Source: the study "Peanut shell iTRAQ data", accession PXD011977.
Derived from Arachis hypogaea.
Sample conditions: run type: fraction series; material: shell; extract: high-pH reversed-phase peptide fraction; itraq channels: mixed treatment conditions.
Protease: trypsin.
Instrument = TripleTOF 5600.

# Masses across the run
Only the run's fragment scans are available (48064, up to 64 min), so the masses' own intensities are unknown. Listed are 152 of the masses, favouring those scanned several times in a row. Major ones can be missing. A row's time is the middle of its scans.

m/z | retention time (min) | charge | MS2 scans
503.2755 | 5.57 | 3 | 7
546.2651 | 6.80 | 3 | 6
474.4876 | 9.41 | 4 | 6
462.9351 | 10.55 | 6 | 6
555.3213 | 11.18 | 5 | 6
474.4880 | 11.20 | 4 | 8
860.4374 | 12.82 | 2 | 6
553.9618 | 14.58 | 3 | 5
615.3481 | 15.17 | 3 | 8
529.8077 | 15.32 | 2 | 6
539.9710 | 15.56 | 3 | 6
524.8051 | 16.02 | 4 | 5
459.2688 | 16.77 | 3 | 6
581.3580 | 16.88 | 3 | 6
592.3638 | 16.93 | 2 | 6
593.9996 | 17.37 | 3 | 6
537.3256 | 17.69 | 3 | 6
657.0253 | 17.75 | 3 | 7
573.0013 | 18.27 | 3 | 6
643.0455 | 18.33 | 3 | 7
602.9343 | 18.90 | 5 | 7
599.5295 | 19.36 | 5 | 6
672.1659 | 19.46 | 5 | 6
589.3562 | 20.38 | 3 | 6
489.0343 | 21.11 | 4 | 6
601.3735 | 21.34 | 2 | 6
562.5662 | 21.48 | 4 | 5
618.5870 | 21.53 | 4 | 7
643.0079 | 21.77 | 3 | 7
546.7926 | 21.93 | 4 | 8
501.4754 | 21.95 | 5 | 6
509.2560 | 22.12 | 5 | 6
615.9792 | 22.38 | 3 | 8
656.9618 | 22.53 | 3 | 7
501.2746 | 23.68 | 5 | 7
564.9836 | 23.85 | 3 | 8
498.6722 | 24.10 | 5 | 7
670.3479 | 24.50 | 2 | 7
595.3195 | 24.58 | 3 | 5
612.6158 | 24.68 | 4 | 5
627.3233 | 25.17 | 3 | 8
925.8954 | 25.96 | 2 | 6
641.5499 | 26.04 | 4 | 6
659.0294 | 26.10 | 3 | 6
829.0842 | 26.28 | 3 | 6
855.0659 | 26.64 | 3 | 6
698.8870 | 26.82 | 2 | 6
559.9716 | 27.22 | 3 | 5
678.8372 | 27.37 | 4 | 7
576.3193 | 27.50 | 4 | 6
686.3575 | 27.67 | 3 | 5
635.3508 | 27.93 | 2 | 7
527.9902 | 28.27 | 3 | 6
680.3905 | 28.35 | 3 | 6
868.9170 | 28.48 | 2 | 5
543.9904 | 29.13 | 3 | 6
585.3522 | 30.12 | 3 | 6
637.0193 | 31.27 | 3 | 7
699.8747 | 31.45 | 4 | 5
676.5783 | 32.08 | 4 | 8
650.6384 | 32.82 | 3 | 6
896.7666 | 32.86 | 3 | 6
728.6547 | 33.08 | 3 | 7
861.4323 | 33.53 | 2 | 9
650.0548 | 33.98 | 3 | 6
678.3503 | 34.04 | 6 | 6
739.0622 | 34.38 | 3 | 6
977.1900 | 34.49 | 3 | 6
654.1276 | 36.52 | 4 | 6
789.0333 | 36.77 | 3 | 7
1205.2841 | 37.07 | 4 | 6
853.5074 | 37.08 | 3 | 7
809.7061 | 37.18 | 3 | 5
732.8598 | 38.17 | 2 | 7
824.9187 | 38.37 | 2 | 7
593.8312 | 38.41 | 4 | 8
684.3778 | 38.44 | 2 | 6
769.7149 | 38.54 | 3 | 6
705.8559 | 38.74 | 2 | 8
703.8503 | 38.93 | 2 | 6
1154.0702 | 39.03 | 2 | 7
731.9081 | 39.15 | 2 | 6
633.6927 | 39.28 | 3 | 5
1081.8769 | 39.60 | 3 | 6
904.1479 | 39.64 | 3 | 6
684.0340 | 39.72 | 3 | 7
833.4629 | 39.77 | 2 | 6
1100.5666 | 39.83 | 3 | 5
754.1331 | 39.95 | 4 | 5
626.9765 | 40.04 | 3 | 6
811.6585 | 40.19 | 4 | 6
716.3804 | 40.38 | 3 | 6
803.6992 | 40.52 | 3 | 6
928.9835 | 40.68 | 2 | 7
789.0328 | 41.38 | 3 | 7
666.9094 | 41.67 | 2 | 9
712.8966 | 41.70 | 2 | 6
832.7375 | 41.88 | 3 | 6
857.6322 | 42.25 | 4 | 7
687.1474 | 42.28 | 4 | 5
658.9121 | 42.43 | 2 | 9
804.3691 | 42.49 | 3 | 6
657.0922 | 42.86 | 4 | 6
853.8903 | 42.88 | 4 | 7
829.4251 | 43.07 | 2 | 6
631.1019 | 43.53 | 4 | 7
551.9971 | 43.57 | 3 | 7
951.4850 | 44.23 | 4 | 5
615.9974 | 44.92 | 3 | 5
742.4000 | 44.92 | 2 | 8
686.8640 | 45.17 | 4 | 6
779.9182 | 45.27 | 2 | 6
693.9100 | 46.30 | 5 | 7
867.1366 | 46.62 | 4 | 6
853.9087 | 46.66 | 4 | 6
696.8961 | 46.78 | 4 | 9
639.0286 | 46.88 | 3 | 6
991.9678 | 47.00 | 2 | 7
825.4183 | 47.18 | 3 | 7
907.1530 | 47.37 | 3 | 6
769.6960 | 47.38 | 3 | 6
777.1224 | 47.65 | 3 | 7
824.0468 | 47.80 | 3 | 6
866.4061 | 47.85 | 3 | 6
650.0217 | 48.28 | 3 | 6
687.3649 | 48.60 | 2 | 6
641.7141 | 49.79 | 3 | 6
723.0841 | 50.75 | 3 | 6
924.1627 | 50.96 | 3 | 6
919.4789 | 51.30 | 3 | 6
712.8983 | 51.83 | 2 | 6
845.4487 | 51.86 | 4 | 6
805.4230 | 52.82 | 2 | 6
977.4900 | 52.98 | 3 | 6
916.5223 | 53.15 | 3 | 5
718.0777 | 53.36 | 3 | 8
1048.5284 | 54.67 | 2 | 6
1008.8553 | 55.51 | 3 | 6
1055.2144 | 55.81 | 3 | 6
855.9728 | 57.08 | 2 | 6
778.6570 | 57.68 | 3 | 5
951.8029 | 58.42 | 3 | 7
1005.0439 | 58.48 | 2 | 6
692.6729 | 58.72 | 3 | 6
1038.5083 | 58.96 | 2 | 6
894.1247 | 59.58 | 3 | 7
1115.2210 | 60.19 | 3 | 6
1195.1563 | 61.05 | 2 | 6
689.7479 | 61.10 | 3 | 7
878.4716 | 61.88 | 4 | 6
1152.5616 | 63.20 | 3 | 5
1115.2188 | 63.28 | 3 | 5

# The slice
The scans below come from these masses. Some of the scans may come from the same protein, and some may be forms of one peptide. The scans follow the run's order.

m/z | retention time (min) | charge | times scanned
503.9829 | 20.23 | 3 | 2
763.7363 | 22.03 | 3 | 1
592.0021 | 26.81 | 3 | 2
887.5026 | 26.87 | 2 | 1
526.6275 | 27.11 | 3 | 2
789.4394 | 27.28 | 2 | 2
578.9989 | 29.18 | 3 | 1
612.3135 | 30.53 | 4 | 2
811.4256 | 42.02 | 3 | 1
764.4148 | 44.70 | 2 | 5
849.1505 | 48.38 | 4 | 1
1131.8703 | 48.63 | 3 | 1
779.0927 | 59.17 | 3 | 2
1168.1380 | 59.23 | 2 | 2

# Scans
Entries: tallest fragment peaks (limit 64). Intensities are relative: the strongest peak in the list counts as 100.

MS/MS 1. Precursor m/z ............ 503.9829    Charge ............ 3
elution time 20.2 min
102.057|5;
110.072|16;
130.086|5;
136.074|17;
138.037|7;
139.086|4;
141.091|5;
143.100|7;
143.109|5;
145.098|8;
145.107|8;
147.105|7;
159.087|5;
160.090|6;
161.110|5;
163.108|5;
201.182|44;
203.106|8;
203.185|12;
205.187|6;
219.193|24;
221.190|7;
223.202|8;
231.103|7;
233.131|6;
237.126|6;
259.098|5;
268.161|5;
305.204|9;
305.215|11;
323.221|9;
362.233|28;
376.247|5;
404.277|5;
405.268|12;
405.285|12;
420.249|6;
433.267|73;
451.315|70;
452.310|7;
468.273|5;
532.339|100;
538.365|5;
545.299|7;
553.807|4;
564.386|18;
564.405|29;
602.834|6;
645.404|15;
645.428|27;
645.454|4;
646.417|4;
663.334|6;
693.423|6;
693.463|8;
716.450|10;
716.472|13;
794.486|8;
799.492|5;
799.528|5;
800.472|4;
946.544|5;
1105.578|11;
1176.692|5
Call: [iTRAQ8plex]-GAVLATELK[iTRAQ8plex]
Chance of being right: 0.99
Assignments:
362.233	b1
433.267	b2
451.315	y1
532.339	b3
564.405	y2
645.428	b4
716.472	b5
794.486	y4
799.492	b6-H2O
946.544	b7

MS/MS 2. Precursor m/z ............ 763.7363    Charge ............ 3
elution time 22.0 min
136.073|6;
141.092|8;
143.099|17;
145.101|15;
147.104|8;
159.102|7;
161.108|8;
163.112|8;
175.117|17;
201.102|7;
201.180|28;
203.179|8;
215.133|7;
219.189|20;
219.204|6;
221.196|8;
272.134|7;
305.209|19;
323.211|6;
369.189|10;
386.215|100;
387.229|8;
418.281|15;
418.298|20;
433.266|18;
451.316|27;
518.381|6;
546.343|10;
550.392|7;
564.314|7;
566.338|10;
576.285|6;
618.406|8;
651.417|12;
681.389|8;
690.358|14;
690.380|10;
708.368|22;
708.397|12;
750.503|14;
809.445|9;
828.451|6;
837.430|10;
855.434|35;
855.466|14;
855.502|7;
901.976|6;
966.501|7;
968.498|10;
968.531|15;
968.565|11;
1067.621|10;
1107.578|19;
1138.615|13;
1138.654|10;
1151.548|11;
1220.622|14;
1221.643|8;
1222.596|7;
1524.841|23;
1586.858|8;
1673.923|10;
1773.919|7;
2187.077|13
Call: [iTRAQ8plex]-SATGSFIVAPMNQDDK[iTRAQ8plex]
Chance of being right: 0.99
Assignments:
305.209	intact tag
451.316	y1
566.338	y2
576.285	y7 2+
690.380	b5-H2O
708.397	b5
809.445	y4
837.430	b6-H2O
855.466	b6
968.531	b7
1067.621	b8
1138.654	b9
1151.548	y7
1222.596	y8

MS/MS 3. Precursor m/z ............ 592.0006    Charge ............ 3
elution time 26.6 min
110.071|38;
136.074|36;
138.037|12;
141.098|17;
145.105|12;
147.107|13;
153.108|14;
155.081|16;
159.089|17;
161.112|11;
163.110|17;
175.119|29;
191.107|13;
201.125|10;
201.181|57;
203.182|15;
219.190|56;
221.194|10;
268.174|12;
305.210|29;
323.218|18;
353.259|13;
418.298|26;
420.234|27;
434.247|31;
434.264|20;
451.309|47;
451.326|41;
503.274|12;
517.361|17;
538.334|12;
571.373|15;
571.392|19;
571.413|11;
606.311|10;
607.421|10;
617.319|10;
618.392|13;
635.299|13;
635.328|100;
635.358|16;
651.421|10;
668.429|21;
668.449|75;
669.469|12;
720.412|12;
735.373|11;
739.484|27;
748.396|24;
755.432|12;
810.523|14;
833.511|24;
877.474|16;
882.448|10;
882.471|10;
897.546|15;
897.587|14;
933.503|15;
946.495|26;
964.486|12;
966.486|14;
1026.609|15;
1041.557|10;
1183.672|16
Call: [iTRAQ8plex]-ESNIESAAPGLILR
Chance of being right: 0.99
Assignments:
175.119	y1
305.210	intact tag
434.247	b1
503.274	b2-H2O
571.392	y5
617.319	b3-H2O
635.328	b3
651.421	y6-NH3
668.449	y6
739.484	y7
810.523	y8
877.474	b5
897.546	y9
946.495	b6-H2O
964.486	b6
1026.609	y10

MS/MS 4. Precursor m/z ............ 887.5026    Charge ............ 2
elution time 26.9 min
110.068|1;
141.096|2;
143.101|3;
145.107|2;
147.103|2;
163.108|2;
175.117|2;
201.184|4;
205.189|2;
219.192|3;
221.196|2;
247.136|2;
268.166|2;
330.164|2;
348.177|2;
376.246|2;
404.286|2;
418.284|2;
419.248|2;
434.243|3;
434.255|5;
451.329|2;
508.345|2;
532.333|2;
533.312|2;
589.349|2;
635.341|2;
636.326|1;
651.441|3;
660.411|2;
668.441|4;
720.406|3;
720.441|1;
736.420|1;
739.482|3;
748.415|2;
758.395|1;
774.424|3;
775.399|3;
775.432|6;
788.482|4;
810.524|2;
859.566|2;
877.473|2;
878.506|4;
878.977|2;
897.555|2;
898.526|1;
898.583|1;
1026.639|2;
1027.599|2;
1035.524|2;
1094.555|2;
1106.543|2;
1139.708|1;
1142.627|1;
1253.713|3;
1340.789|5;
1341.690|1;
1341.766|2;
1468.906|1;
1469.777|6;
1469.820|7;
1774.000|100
The same neutral mass as scan 3, at another charge and at about the same time. The peaks in common include scan 3's b1, b3, b5, y1, y6, y7, y8 and y9.
Call: [iTRAQ8plex]-ESNIESAAPGLILR
Chance of being right: 0.99
Assignments:
175.117	y1
434.255	b1
635.341	b3
668.441	y6
739.482	y7
748.415	b4
810.524	y8
877.473	b5
878.506	precursor-H2O 2+
878.977	precursor-NH3 2+
897.555	y9
1035.524	b7
1106.543	b8
1253.713	y12
1469.777	b12-NH3
1774.000	precursor

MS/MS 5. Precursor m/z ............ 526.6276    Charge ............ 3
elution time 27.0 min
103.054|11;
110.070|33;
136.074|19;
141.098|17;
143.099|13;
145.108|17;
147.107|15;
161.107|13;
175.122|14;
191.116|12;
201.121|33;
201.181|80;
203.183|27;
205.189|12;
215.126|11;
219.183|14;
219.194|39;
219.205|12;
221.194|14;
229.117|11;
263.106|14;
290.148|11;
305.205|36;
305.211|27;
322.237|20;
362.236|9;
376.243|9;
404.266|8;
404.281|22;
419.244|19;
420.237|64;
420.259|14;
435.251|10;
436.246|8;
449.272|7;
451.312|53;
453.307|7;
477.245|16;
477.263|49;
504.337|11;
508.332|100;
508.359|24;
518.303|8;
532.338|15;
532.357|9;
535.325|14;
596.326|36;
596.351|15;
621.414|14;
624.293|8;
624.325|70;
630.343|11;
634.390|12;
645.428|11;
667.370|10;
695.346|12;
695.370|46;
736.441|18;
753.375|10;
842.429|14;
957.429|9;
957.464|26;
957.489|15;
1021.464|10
Call: [iTRAQ8plex]-N[Deamidated]GFAFDIGK[iTRAQ8plex]
Chance of being right: 0.99
Assignments:
305.211	intact tag
420.237	b1
449.272	a2
451.312	y1
477.263	b2
508.332	y2
596.326	a3
621.414	y3
624.325	b3
667.370	a4
695.370	b4
736.441	y4
842.429	b5
957.464	b6

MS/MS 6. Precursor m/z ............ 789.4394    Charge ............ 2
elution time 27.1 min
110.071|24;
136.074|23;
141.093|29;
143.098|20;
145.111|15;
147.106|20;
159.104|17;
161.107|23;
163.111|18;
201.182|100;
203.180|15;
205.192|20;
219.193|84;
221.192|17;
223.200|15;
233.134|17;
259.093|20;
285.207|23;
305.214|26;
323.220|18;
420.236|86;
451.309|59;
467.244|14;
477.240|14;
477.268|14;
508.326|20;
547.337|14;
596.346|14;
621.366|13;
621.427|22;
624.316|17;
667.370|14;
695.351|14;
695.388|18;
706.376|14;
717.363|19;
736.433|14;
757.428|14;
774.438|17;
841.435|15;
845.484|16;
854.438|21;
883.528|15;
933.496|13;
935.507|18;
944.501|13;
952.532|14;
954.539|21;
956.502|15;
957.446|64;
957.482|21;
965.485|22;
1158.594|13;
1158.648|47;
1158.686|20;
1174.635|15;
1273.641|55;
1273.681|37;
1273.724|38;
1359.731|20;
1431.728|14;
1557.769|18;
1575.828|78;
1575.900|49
Same neutral mass as scan 5, in a different charge state and at about the same time. Shared peaks include scan 5's b1, b2, b6, y1 and y3.
Call: [iTRAQ8plex]-N[Deamidated]GFAFDIGK[iTRAQ8plex]
Chance of being right: 0.99
Assignments:
305.214	intact tag
420.236	b1
451.309	y1
477.268	b2
596.346	a3
621.427	y3
883.528	y5
954.539	y6
957.446	b6
1158.648	y8

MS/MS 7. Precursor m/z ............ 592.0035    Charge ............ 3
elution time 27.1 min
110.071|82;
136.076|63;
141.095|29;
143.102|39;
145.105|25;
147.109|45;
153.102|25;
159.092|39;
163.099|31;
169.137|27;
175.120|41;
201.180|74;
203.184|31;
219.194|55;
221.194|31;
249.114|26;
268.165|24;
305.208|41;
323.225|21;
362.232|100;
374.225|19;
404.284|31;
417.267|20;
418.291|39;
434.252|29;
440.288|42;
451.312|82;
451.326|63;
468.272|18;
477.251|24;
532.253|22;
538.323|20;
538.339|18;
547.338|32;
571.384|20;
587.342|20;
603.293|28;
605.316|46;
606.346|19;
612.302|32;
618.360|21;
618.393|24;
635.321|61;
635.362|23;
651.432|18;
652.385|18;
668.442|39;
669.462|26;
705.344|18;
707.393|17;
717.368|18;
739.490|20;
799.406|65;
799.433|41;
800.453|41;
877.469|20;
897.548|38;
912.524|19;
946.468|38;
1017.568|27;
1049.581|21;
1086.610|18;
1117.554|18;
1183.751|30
The same neutral mass as scan 4, in a different charge state and at about the same time. Recurring here: scan 4's b1, b5, y1, y6, y7 and y9.
Call: [iTRAQ8plex]-ESNIESAAPGLILR
Chance of being right: 0.99
Assignments:
175.120	y1
434.252	b1
571.384	y5
618.360	y12-H2O 2+
635.321	b3
668.442	y6
739.490	y7
877.469	b5
897.548	y9
946.468	b6-H2O

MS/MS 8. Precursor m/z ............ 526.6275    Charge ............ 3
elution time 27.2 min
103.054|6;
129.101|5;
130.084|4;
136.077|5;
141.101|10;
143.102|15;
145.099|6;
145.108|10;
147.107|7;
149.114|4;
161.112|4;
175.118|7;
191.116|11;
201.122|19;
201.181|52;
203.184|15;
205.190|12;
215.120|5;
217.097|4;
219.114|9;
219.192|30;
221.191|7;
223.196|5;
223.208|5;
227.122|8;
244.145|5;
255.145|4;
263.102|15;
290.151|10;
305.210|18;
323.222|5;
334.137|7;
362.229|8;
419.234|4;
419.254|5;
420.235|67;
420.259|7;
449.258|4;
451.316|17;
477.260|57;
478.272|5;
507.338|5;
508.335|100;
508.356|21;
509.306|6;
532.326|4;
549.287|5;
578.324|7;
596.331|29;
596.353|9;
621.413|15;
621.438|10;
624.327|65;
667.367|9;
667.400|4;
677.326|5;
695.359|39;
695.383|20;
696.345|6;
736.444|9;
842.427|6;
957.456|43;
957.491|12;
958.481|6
Same precursor as scan 5 and at about the same time. Recurring here: scan 5's b3, b4, b5, b6, y1, y2, y3 and y4.
Call: [iTRAQ8plex]-N[Deamidated]GFAFDIGK[iTRAQ8plex]
Chance of being right: 0.99
Assignments:
263.102	int(FD)
305.210	intact tag
334.137	int(AFD)
420.235	b1
449.258	a2
451.316	y1
477.260	b2
508.335	y2
596.331	a3
621.413	y3
624.327	b3
667.367	a4
695.359	b4
736.444	y4
842.427	b5
957.456	b6

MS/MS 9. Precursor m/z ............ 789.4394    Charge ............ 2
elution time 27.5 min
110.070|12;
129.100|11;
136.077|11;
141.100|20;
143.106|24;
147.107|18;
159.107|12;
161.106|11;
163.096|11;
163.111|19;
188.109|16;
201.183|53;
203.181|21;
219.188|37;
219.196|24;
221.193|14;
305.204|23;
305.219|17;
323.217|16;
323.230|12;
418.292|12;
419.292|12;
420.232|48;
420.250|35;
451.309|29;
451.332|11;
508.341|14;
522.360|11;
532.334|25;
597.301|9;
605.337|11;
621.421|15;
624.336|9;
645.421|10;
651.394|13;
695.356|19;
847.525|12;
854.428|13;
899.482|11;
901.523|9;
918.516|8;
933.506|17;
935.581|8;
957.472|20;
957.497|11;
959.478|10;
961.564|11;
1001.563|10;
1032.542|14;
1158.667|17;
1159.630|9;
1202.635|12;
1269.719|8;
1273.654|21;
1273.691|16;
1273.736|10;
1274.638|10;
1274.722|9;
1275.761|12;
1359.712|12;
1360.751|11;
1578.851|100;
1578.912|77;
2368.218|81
Same precursor as scan 6 and at about the same time. The peaks in common include that scan's b1, y3 and y8.
Call: [iTRAQ8plex]-N[Deamidated]GFAFDIGK[iTRAQ8plex]
Chance of being right: 0.55
Assignments:
420.232	b1
508.341	y2
621.421	y3
624.336	b3
695.356	b4
957.472	b6
1158.667	y8

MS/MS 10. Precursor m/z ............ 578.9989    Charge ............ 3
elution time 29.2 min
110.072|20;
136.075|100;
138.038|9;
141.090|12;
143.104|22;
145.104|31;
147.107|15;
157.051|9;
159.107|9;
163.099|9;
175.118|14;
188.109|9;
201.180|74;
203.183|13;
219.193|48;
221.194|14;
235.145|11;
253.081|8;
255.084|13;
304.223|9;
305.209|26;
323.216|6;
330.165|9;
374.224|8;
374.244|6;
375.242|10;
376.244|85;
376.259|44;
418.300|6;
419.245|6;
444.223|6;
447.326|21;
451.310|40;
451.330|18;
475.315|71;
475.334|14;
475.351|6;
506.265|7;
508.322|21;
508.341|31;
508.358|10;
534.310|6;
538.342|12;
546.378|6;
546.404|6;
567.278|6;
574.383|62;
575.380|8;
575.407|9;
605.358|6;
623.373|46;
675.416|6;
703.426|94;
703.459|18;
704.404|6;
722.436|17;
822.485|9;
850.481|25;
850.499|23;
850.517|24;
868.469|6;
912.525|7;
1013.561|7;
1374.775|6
Call: [iTRAQ8plex]-AVVEFYVN[Deamidated]GK[iTRAQ8plex]
Chance of being right: 0.99
Assignments:
136.075	imm Y
376.244	b1
447.326	a2
451.310	y1
475.315	b2
508.341	y2
574.383	b3
605.358	y3-H2O
623.373	y3
703.426	b4
722.436	y4
850.499	b5
868.469	y5-NH3
1013.561	b6

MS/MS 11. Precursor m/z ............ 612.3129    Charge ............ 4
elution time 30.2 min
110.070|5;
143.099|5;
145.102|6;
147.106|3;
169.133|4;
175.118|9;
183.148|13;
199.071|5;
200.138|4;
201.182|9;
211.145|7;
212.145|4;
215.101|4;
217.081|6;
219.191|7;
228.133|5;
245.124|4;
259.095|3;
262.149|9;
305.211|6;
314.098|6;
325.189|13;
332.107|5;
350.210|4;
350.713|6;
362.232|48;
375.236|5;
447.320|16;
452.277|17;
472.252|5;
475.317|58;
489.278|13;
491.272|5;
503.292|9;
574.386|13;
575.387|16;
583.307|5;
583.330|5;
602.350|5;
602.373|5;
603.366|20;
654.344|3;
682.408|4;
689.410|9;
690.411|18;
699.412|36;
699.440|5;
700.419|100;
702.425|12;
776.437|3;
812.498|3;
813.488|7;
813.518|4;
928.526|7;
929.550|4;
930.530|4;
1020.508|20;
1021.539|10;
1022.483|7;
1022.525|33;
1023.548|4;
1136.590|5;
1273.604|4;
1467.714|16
Call: [iTRAQ8plex]-FMAEPVPPHEEFIDGVATR
Chance of being right: 0.70
Assignments:
110.070	imm H
175.118	y1
305.211	intact tag
452.277	b1
503.292	y5
654.344	b3
1273.604	y11
1467.714	y13
Probable co-eluting peptide: [iTRAQ8plex]-GIVDSEDLPLNISR, 3+, precursor 611.34. Ions: y2 262.149, y3 375.236, b2 475.317, y4 489.278, b3 574.386, b4 689.410, y6 699.412, b5 776.437, y7 812.498, b7 1020.508

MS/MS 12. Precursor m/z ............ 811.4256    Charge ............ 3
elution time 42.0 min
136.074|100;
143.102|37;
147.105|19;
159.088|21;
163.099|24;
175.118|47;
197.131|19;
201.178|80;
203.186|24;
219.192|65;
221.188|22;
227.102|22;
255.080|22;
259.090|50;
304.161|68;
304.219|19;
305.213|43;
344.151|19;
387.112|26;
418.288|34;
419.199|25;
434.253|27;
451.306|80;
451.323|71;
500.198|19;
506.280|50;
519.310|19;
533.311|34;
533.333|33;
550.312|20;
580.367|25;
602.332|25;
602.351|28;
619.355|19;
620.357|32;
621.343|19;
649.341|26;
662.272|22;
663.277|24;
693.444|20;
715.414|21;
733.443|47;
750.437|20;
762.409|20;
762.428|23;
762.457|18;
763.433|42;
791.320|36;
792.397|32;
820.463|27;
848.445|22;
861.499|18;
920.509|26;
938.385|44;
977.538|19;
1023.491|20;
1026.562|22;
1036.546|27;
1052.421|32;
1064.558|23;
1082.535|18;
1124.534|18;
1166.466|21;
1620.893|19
Call: [iTRAQ8plex]-SNISGMETNMEQLLEK[iTRAQ8plex]
Chance of being right: 0.90
Assignments:
305.213	intact tag
451.323	y1
506.280	b2
580.367	y2
602.351	b3-NH3
693.444	y3
763.433	b5
1023.491	b7
1124.534	b8

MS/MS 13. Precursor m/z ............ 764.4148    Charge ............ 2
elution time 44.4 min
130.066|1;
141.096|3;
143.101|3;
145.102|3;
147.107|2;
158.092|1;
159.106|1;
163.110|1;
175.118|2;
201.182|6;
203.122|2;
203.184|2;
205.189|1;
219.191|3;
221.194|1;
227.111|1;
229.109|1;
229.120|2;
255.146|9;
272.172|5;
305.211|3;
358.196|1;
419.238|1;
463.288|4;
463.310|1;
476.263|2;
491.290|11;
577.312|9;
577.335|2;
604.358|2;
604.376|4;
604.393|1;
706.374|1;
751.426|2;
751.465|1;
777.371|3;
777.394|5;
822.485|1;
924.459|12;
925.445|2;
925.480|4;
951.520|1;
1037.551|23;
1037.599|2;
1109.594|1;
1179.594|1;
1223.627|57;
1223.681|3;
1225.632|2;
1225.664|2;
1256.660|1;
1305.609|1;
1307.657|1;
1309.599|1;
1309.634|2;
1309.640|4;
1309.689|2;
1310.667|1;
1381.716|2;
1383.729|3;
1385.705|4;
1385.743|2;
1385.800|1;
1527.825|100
Call: [iTRAQ8plex]-WLFAETGFPR
Chance of being right: 0.99
Assignments:
158.092	y1-NH3
175.118	y1
255.146	y2-NH3
272.172	y2
305.211	intact tag
419.238	y3
463.288	a1
476.263	y4
491.290	b1
577.312	y5
604.376	b2
777.394	y7
822.485	b4
924.459	y8
951.520	b5
1037.551	y9
1109.594	b7
1256.660	b8
1527.825	precursor

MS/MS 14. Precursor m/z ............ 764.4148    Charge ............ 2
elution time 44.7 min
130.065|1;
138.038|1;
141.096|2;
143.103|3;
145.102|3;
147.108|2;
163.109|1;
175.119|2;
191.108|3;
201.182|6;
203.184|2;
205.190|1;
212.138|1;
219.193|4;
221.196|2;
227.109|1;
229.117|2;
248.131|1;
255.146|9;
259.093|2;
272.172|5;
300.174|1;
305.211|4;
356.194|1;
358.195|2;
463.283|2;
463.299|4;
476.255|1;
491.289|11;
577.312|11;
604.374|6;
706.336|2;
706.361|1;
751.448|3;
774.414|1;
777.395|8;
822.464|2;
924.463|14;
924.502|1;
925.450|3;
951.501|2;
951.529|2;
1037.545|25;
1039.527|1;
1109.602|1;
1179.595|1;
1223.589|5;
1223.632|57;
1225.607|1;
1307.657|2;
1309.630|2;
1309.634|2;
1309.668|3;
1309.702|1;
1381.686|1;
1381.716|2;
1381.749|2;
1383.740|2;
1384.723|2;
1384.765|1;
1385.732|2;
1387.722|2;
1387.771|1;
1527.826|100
The same precursor as scan 13 and at about the same time. The peaks in common include scan 13's b5, b7, y1, y2, y5, y7, y8 and y9.
Call: [iTRAQ8plex]-WLFAETGFPR
Chance of being right: 0.99
Assignments:
175.119	y1
255.146	y2-NH3
272.172	y2
463.299	a1
491.289	b1
577.312	y5
604.374	b2
706.361	y6
751.448	b3
777.395	y7
924.463	y8
951.529	b5
1037.545	y9
1109.602	b7
1527.826	precursor

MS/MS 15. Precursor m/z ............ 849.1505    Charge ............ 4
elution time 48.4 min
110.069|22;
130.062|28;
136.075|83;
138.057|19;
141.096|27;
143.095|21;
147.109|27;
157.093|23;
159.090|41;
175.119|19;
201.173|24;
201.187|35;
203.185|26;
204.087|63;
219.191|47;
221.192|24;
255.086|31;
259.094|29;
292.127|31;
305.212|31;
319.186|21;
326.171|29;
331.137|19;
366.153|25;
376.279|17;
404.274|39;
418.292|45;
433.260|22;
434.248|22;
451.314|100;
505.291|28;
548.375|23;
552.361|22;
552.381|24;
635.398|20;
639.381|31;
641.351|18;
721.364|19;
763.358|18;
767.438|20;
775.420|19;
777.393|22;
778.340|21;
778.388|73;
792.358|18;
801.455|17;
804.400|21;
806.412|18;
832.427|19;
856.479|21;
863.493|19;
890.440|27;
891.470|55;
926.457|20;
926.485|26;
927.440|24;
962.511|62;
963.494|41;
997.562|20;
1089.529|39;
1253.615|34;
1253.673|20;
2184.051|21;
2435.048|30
Call: [iTRAQ8plex]-EASEGIAYQWTYMVENQYGDDGMK[iTRAQ8plex]
Chance of being right: 0.90
Assignments:
136.075	imm Y
159.090	imm W
305.212	intact tag
434.248	b1
451.314	y1
505.291	b2
639.381	y3
721.364	b4
778.388	b5
891.470	b6
926.457	y6
962.511	b7
1089.529	y7
1253.615	b9

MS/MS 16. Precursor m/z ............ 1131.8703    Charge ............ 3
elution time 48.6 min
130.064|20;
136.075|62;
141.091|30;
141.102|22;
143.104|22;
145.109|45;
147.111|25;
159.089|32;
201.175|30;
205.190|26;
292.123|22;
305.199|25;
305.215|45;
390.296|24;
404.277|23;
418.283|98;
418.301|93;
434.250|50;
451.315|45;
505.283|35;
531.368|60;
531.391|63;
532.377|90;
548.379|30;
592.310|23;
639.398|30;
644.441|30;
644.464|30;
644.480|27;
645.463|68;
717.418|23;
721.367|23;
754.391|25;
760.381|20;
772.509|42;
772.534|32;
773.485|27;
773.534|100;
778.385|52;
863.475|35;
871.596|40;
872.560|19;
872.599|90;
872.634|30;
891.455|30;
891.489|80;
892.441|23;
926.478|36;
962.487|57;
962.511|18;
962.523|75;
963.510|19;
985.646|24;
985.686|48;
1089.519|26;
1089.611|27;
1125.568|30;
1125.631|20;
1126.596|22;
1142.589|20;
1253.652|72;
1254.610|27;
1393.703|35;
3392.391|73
Same neutral mass as scan 15, in a different charge state and at about the same time. The peaks in common include scan 15's b1, b2, b4, b5, b6, b7, y1 and y7.
Call: [iTRAQ8plex]-EASEGIAYQWTYMVENQYGDDGMK[iTRAQ8plex]
Chance of being right: 0.90
Assignments:
136.075	imm Y
159.089	imm W
305.215	intact tag
434.250	b1
451.315	y1
505.283	b2
721.367	b4
760.381	b5-H2O
778.385	b5
863.475	a6
891.489	b6
962.511	b7
963.510	b7 13C
1089.519	y7
1125.568	b8
1253.652	b9

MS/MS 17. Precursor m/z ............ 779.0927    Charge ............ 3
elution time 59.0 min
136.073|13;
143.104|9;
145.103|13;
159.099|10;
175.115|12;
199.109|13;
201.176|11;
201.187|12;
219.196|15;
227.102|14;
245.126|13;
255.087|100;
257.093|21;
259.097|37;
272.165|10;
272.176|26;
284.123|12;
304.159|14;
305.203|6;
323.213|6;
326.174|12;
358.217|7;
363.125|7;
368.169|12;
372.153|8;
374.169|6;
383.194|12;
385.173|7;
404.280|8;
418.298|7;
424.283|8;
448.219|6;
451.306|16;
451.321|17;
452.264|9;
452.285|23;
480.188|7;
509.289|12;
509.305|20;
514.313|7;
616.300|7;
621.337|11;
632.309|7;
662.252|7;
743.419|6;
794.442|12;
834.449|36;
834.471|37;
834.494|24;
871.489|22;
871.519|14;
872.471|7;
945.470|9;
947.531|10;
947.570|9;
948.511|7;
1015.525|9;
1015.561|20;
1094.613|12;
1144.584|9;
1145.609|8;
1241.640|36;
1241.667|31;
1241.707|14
Call: [iTRAQ8plex]-FGPLDLFPEGSPFLLEPR
Chance of being right: 0.90
Assignments:
272.176	y2
284.123	int(PEG)
326.174	int(PLD)
358.217	int(LFP)
374.169	int(FPE)
383.194	int(GPLD)
424.283	a1
452.285	b1
509.305	b2
621.337	y11 2+
834.471	b5
871.489	y7
1015.561	y9
1094.613	b7
1144.584	y10
1241.640	y11

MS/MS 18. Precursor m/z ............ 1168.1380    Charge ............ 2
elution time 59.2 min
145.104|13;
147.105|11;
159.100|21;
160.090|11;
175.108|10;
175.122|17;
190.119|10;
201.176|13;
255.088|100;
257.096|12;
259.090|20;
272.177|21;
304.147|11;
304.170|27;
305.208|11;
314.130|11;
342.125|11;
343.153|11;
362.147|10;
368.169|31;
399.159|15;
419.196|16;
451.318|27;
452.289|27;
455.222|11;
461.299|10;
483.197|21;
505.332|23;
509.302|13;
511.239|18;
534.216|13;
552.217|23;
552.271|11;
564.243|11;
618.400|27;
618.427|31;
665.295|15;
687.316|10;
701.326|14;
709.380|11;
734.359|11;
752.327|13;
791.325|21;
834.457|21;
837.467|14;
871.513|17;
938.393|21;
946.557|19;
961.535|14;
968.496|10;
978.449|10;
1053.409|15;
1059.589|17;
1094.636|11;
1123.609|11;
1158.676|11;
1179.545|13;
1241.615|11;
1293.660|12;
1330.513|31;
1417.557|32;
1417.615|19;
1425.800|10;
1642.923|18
Same neutral mass as scan 17, in a different charge state and at about the same time. The peaks in common include scan 17's b1, b2, b5, b7 and y2.
Call: [iTRAQ8plex]-FGPLDLFPEGSPFLLEPR
Chance of being right: 0.90
Assignments:
175.122	y1
272.177	y2
452.289	b1
509.302	b2
834.457	b5
871.513	y7
1094.636	b7

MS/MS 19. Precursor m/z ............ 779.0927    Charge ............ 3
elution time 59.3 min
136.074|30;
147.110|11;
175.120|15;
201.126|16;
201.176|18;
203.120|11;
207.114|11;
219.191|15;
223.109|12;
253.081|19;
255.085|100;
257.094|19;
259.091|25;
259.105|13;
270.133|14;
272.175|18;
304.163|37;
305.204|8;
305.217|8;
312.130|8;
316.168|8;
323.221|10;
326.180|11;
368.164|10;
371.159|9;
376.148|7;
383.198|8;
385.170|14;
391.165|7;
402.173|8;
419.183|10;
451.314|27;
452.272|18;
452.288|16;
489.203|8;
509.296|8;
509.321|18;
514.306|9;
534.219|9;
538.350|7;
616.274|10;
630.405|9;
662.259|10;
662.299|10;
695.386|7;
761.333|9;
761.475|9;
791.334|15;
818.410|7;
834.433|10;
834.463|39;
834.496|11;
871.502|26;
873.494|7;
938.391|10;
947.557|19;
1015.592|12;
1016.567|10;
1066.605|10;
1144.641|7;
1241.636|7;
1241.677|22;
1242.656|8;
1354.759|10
Same precursor as scan 17 and at about the same time. The peaks in common include scan 17's b1, b2, b5, y2, y7 and y11.
Call: [iTRAQ8plex]-FGPLDLFPEGSPFLLEPR
Chance of being right: 0.99
Assignments:
175.120	y1
272.175	y2
383.198	y3-H2O
452.288	b1
509.296	b2
514.306	y4
834.463	b5
871.502	y7
947.557	b6
1241.636	y11

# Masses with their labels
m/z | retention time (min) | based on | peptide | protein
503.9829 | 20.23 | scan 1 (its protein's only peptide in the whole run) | [iTRAQ8plex]-GAVLATELK[iTRAQ8plex] | Eukaryotic translation initiation factor 3 subunit D (A0A444WYH7) (rests on one peptide)
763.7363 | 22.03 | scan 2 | [iTRAQ8plex]-SATGSFIVAPMNQDDK[iTRAQ8plex] | PI-PLC X domain-containing protein (A0A444ZA86)
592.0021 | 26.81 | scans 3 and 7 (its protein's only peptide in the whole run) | [iTRAQ8plex]-ESNIESAAPGLILR | FHA domain-containing protein (A0A445DB03) (rests on one peptide)
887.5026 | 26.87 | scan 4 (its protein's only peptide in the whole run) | [iTRAQ8plex]-ESNIESAAPGLILR | FHA domain-containing protein (A0A445DB03) (rests on one peptide)
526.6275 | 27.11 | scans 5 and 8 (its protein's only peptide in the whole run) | [iTRAQ8plex]-N[Deamidated]GFAFDIGK[iTRAQ8plex] | Leucine-rich repeat-containing N-terminal plant-type domain-containing protein (A0A444ZT69) (rests on one peptide)
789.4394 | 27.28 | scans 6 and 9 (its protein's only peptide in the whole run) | [iTRAQ8plex]-N[Deamidated]GFAFDIGK[iTRAQ8plex] | Leucine-rich repeat-containing N-terminal plant-type domain-containing protein (A0A444ZT69) (rests on one peptide)
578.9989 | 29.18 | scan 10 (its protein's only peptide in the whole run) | [iTRAQ8plex]-AVVEFYVN[Deamidated]GK[iTRAQ8plex] | Glycosyltransferase (A0A445E3P5) (rests on one peptide)
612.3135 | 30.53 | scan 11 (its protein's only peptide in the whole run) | [iTRAQ8plex]-FMAEPVPPHEEFIDGVATR (uncertain) | hsr203J, if the peptide is right (rests on one peptide)
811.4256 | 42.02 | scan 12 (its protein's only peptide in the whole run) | [iTRAQ8plex]-SNISGMETNMEQLLEK[iTRAQ8plex] | Vacuolar protein sorting-associated protein 51 homolog (A0A445BM10) (rests on one peptide)
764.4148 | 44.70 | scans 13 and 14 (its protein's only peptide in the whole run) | [iTRAQ8plex]-WLFAETGFPR | O-methyltransferase domain-containing protein (A0A444Y6D7) (rests on one peptide)
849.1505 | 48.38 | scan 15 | [iTRAQ8plex]-EASEGIAYQWTYMVENQYGDDGMK[iTRAQ8plex] | PI-PLC X domain-containing protein (A0A444ZA86)
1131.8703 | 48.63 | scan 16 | [iTRAQ8plex]-EASEGIAYQWTYMVENQYGDDGMK[iTRAQ8plex] | PI-PLC X domain-containing protein (A0A444ZA86)
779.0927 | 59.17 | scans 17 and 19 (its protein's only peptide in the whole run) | [iTRAQ8plex]-FGPLDLFPEGSPFLLEPR | cytidine deaminase (A0A445A027) (rests on one peptide)
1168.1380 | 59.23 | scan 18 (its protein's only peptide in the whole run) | [iTRAQ8plex]-FGPLDLFPEGSPFLLEPR | cytidine deaminase (A0A445A027) (rests on one peptide)

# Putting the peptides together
- Scans 2, 15 and 16: 2 peptides of PI-PLC X domain-containing protein (Ahy_B05g079574, A0A444ZA86). These scans cover residues 153-168 and 292-315 of its 476 residues.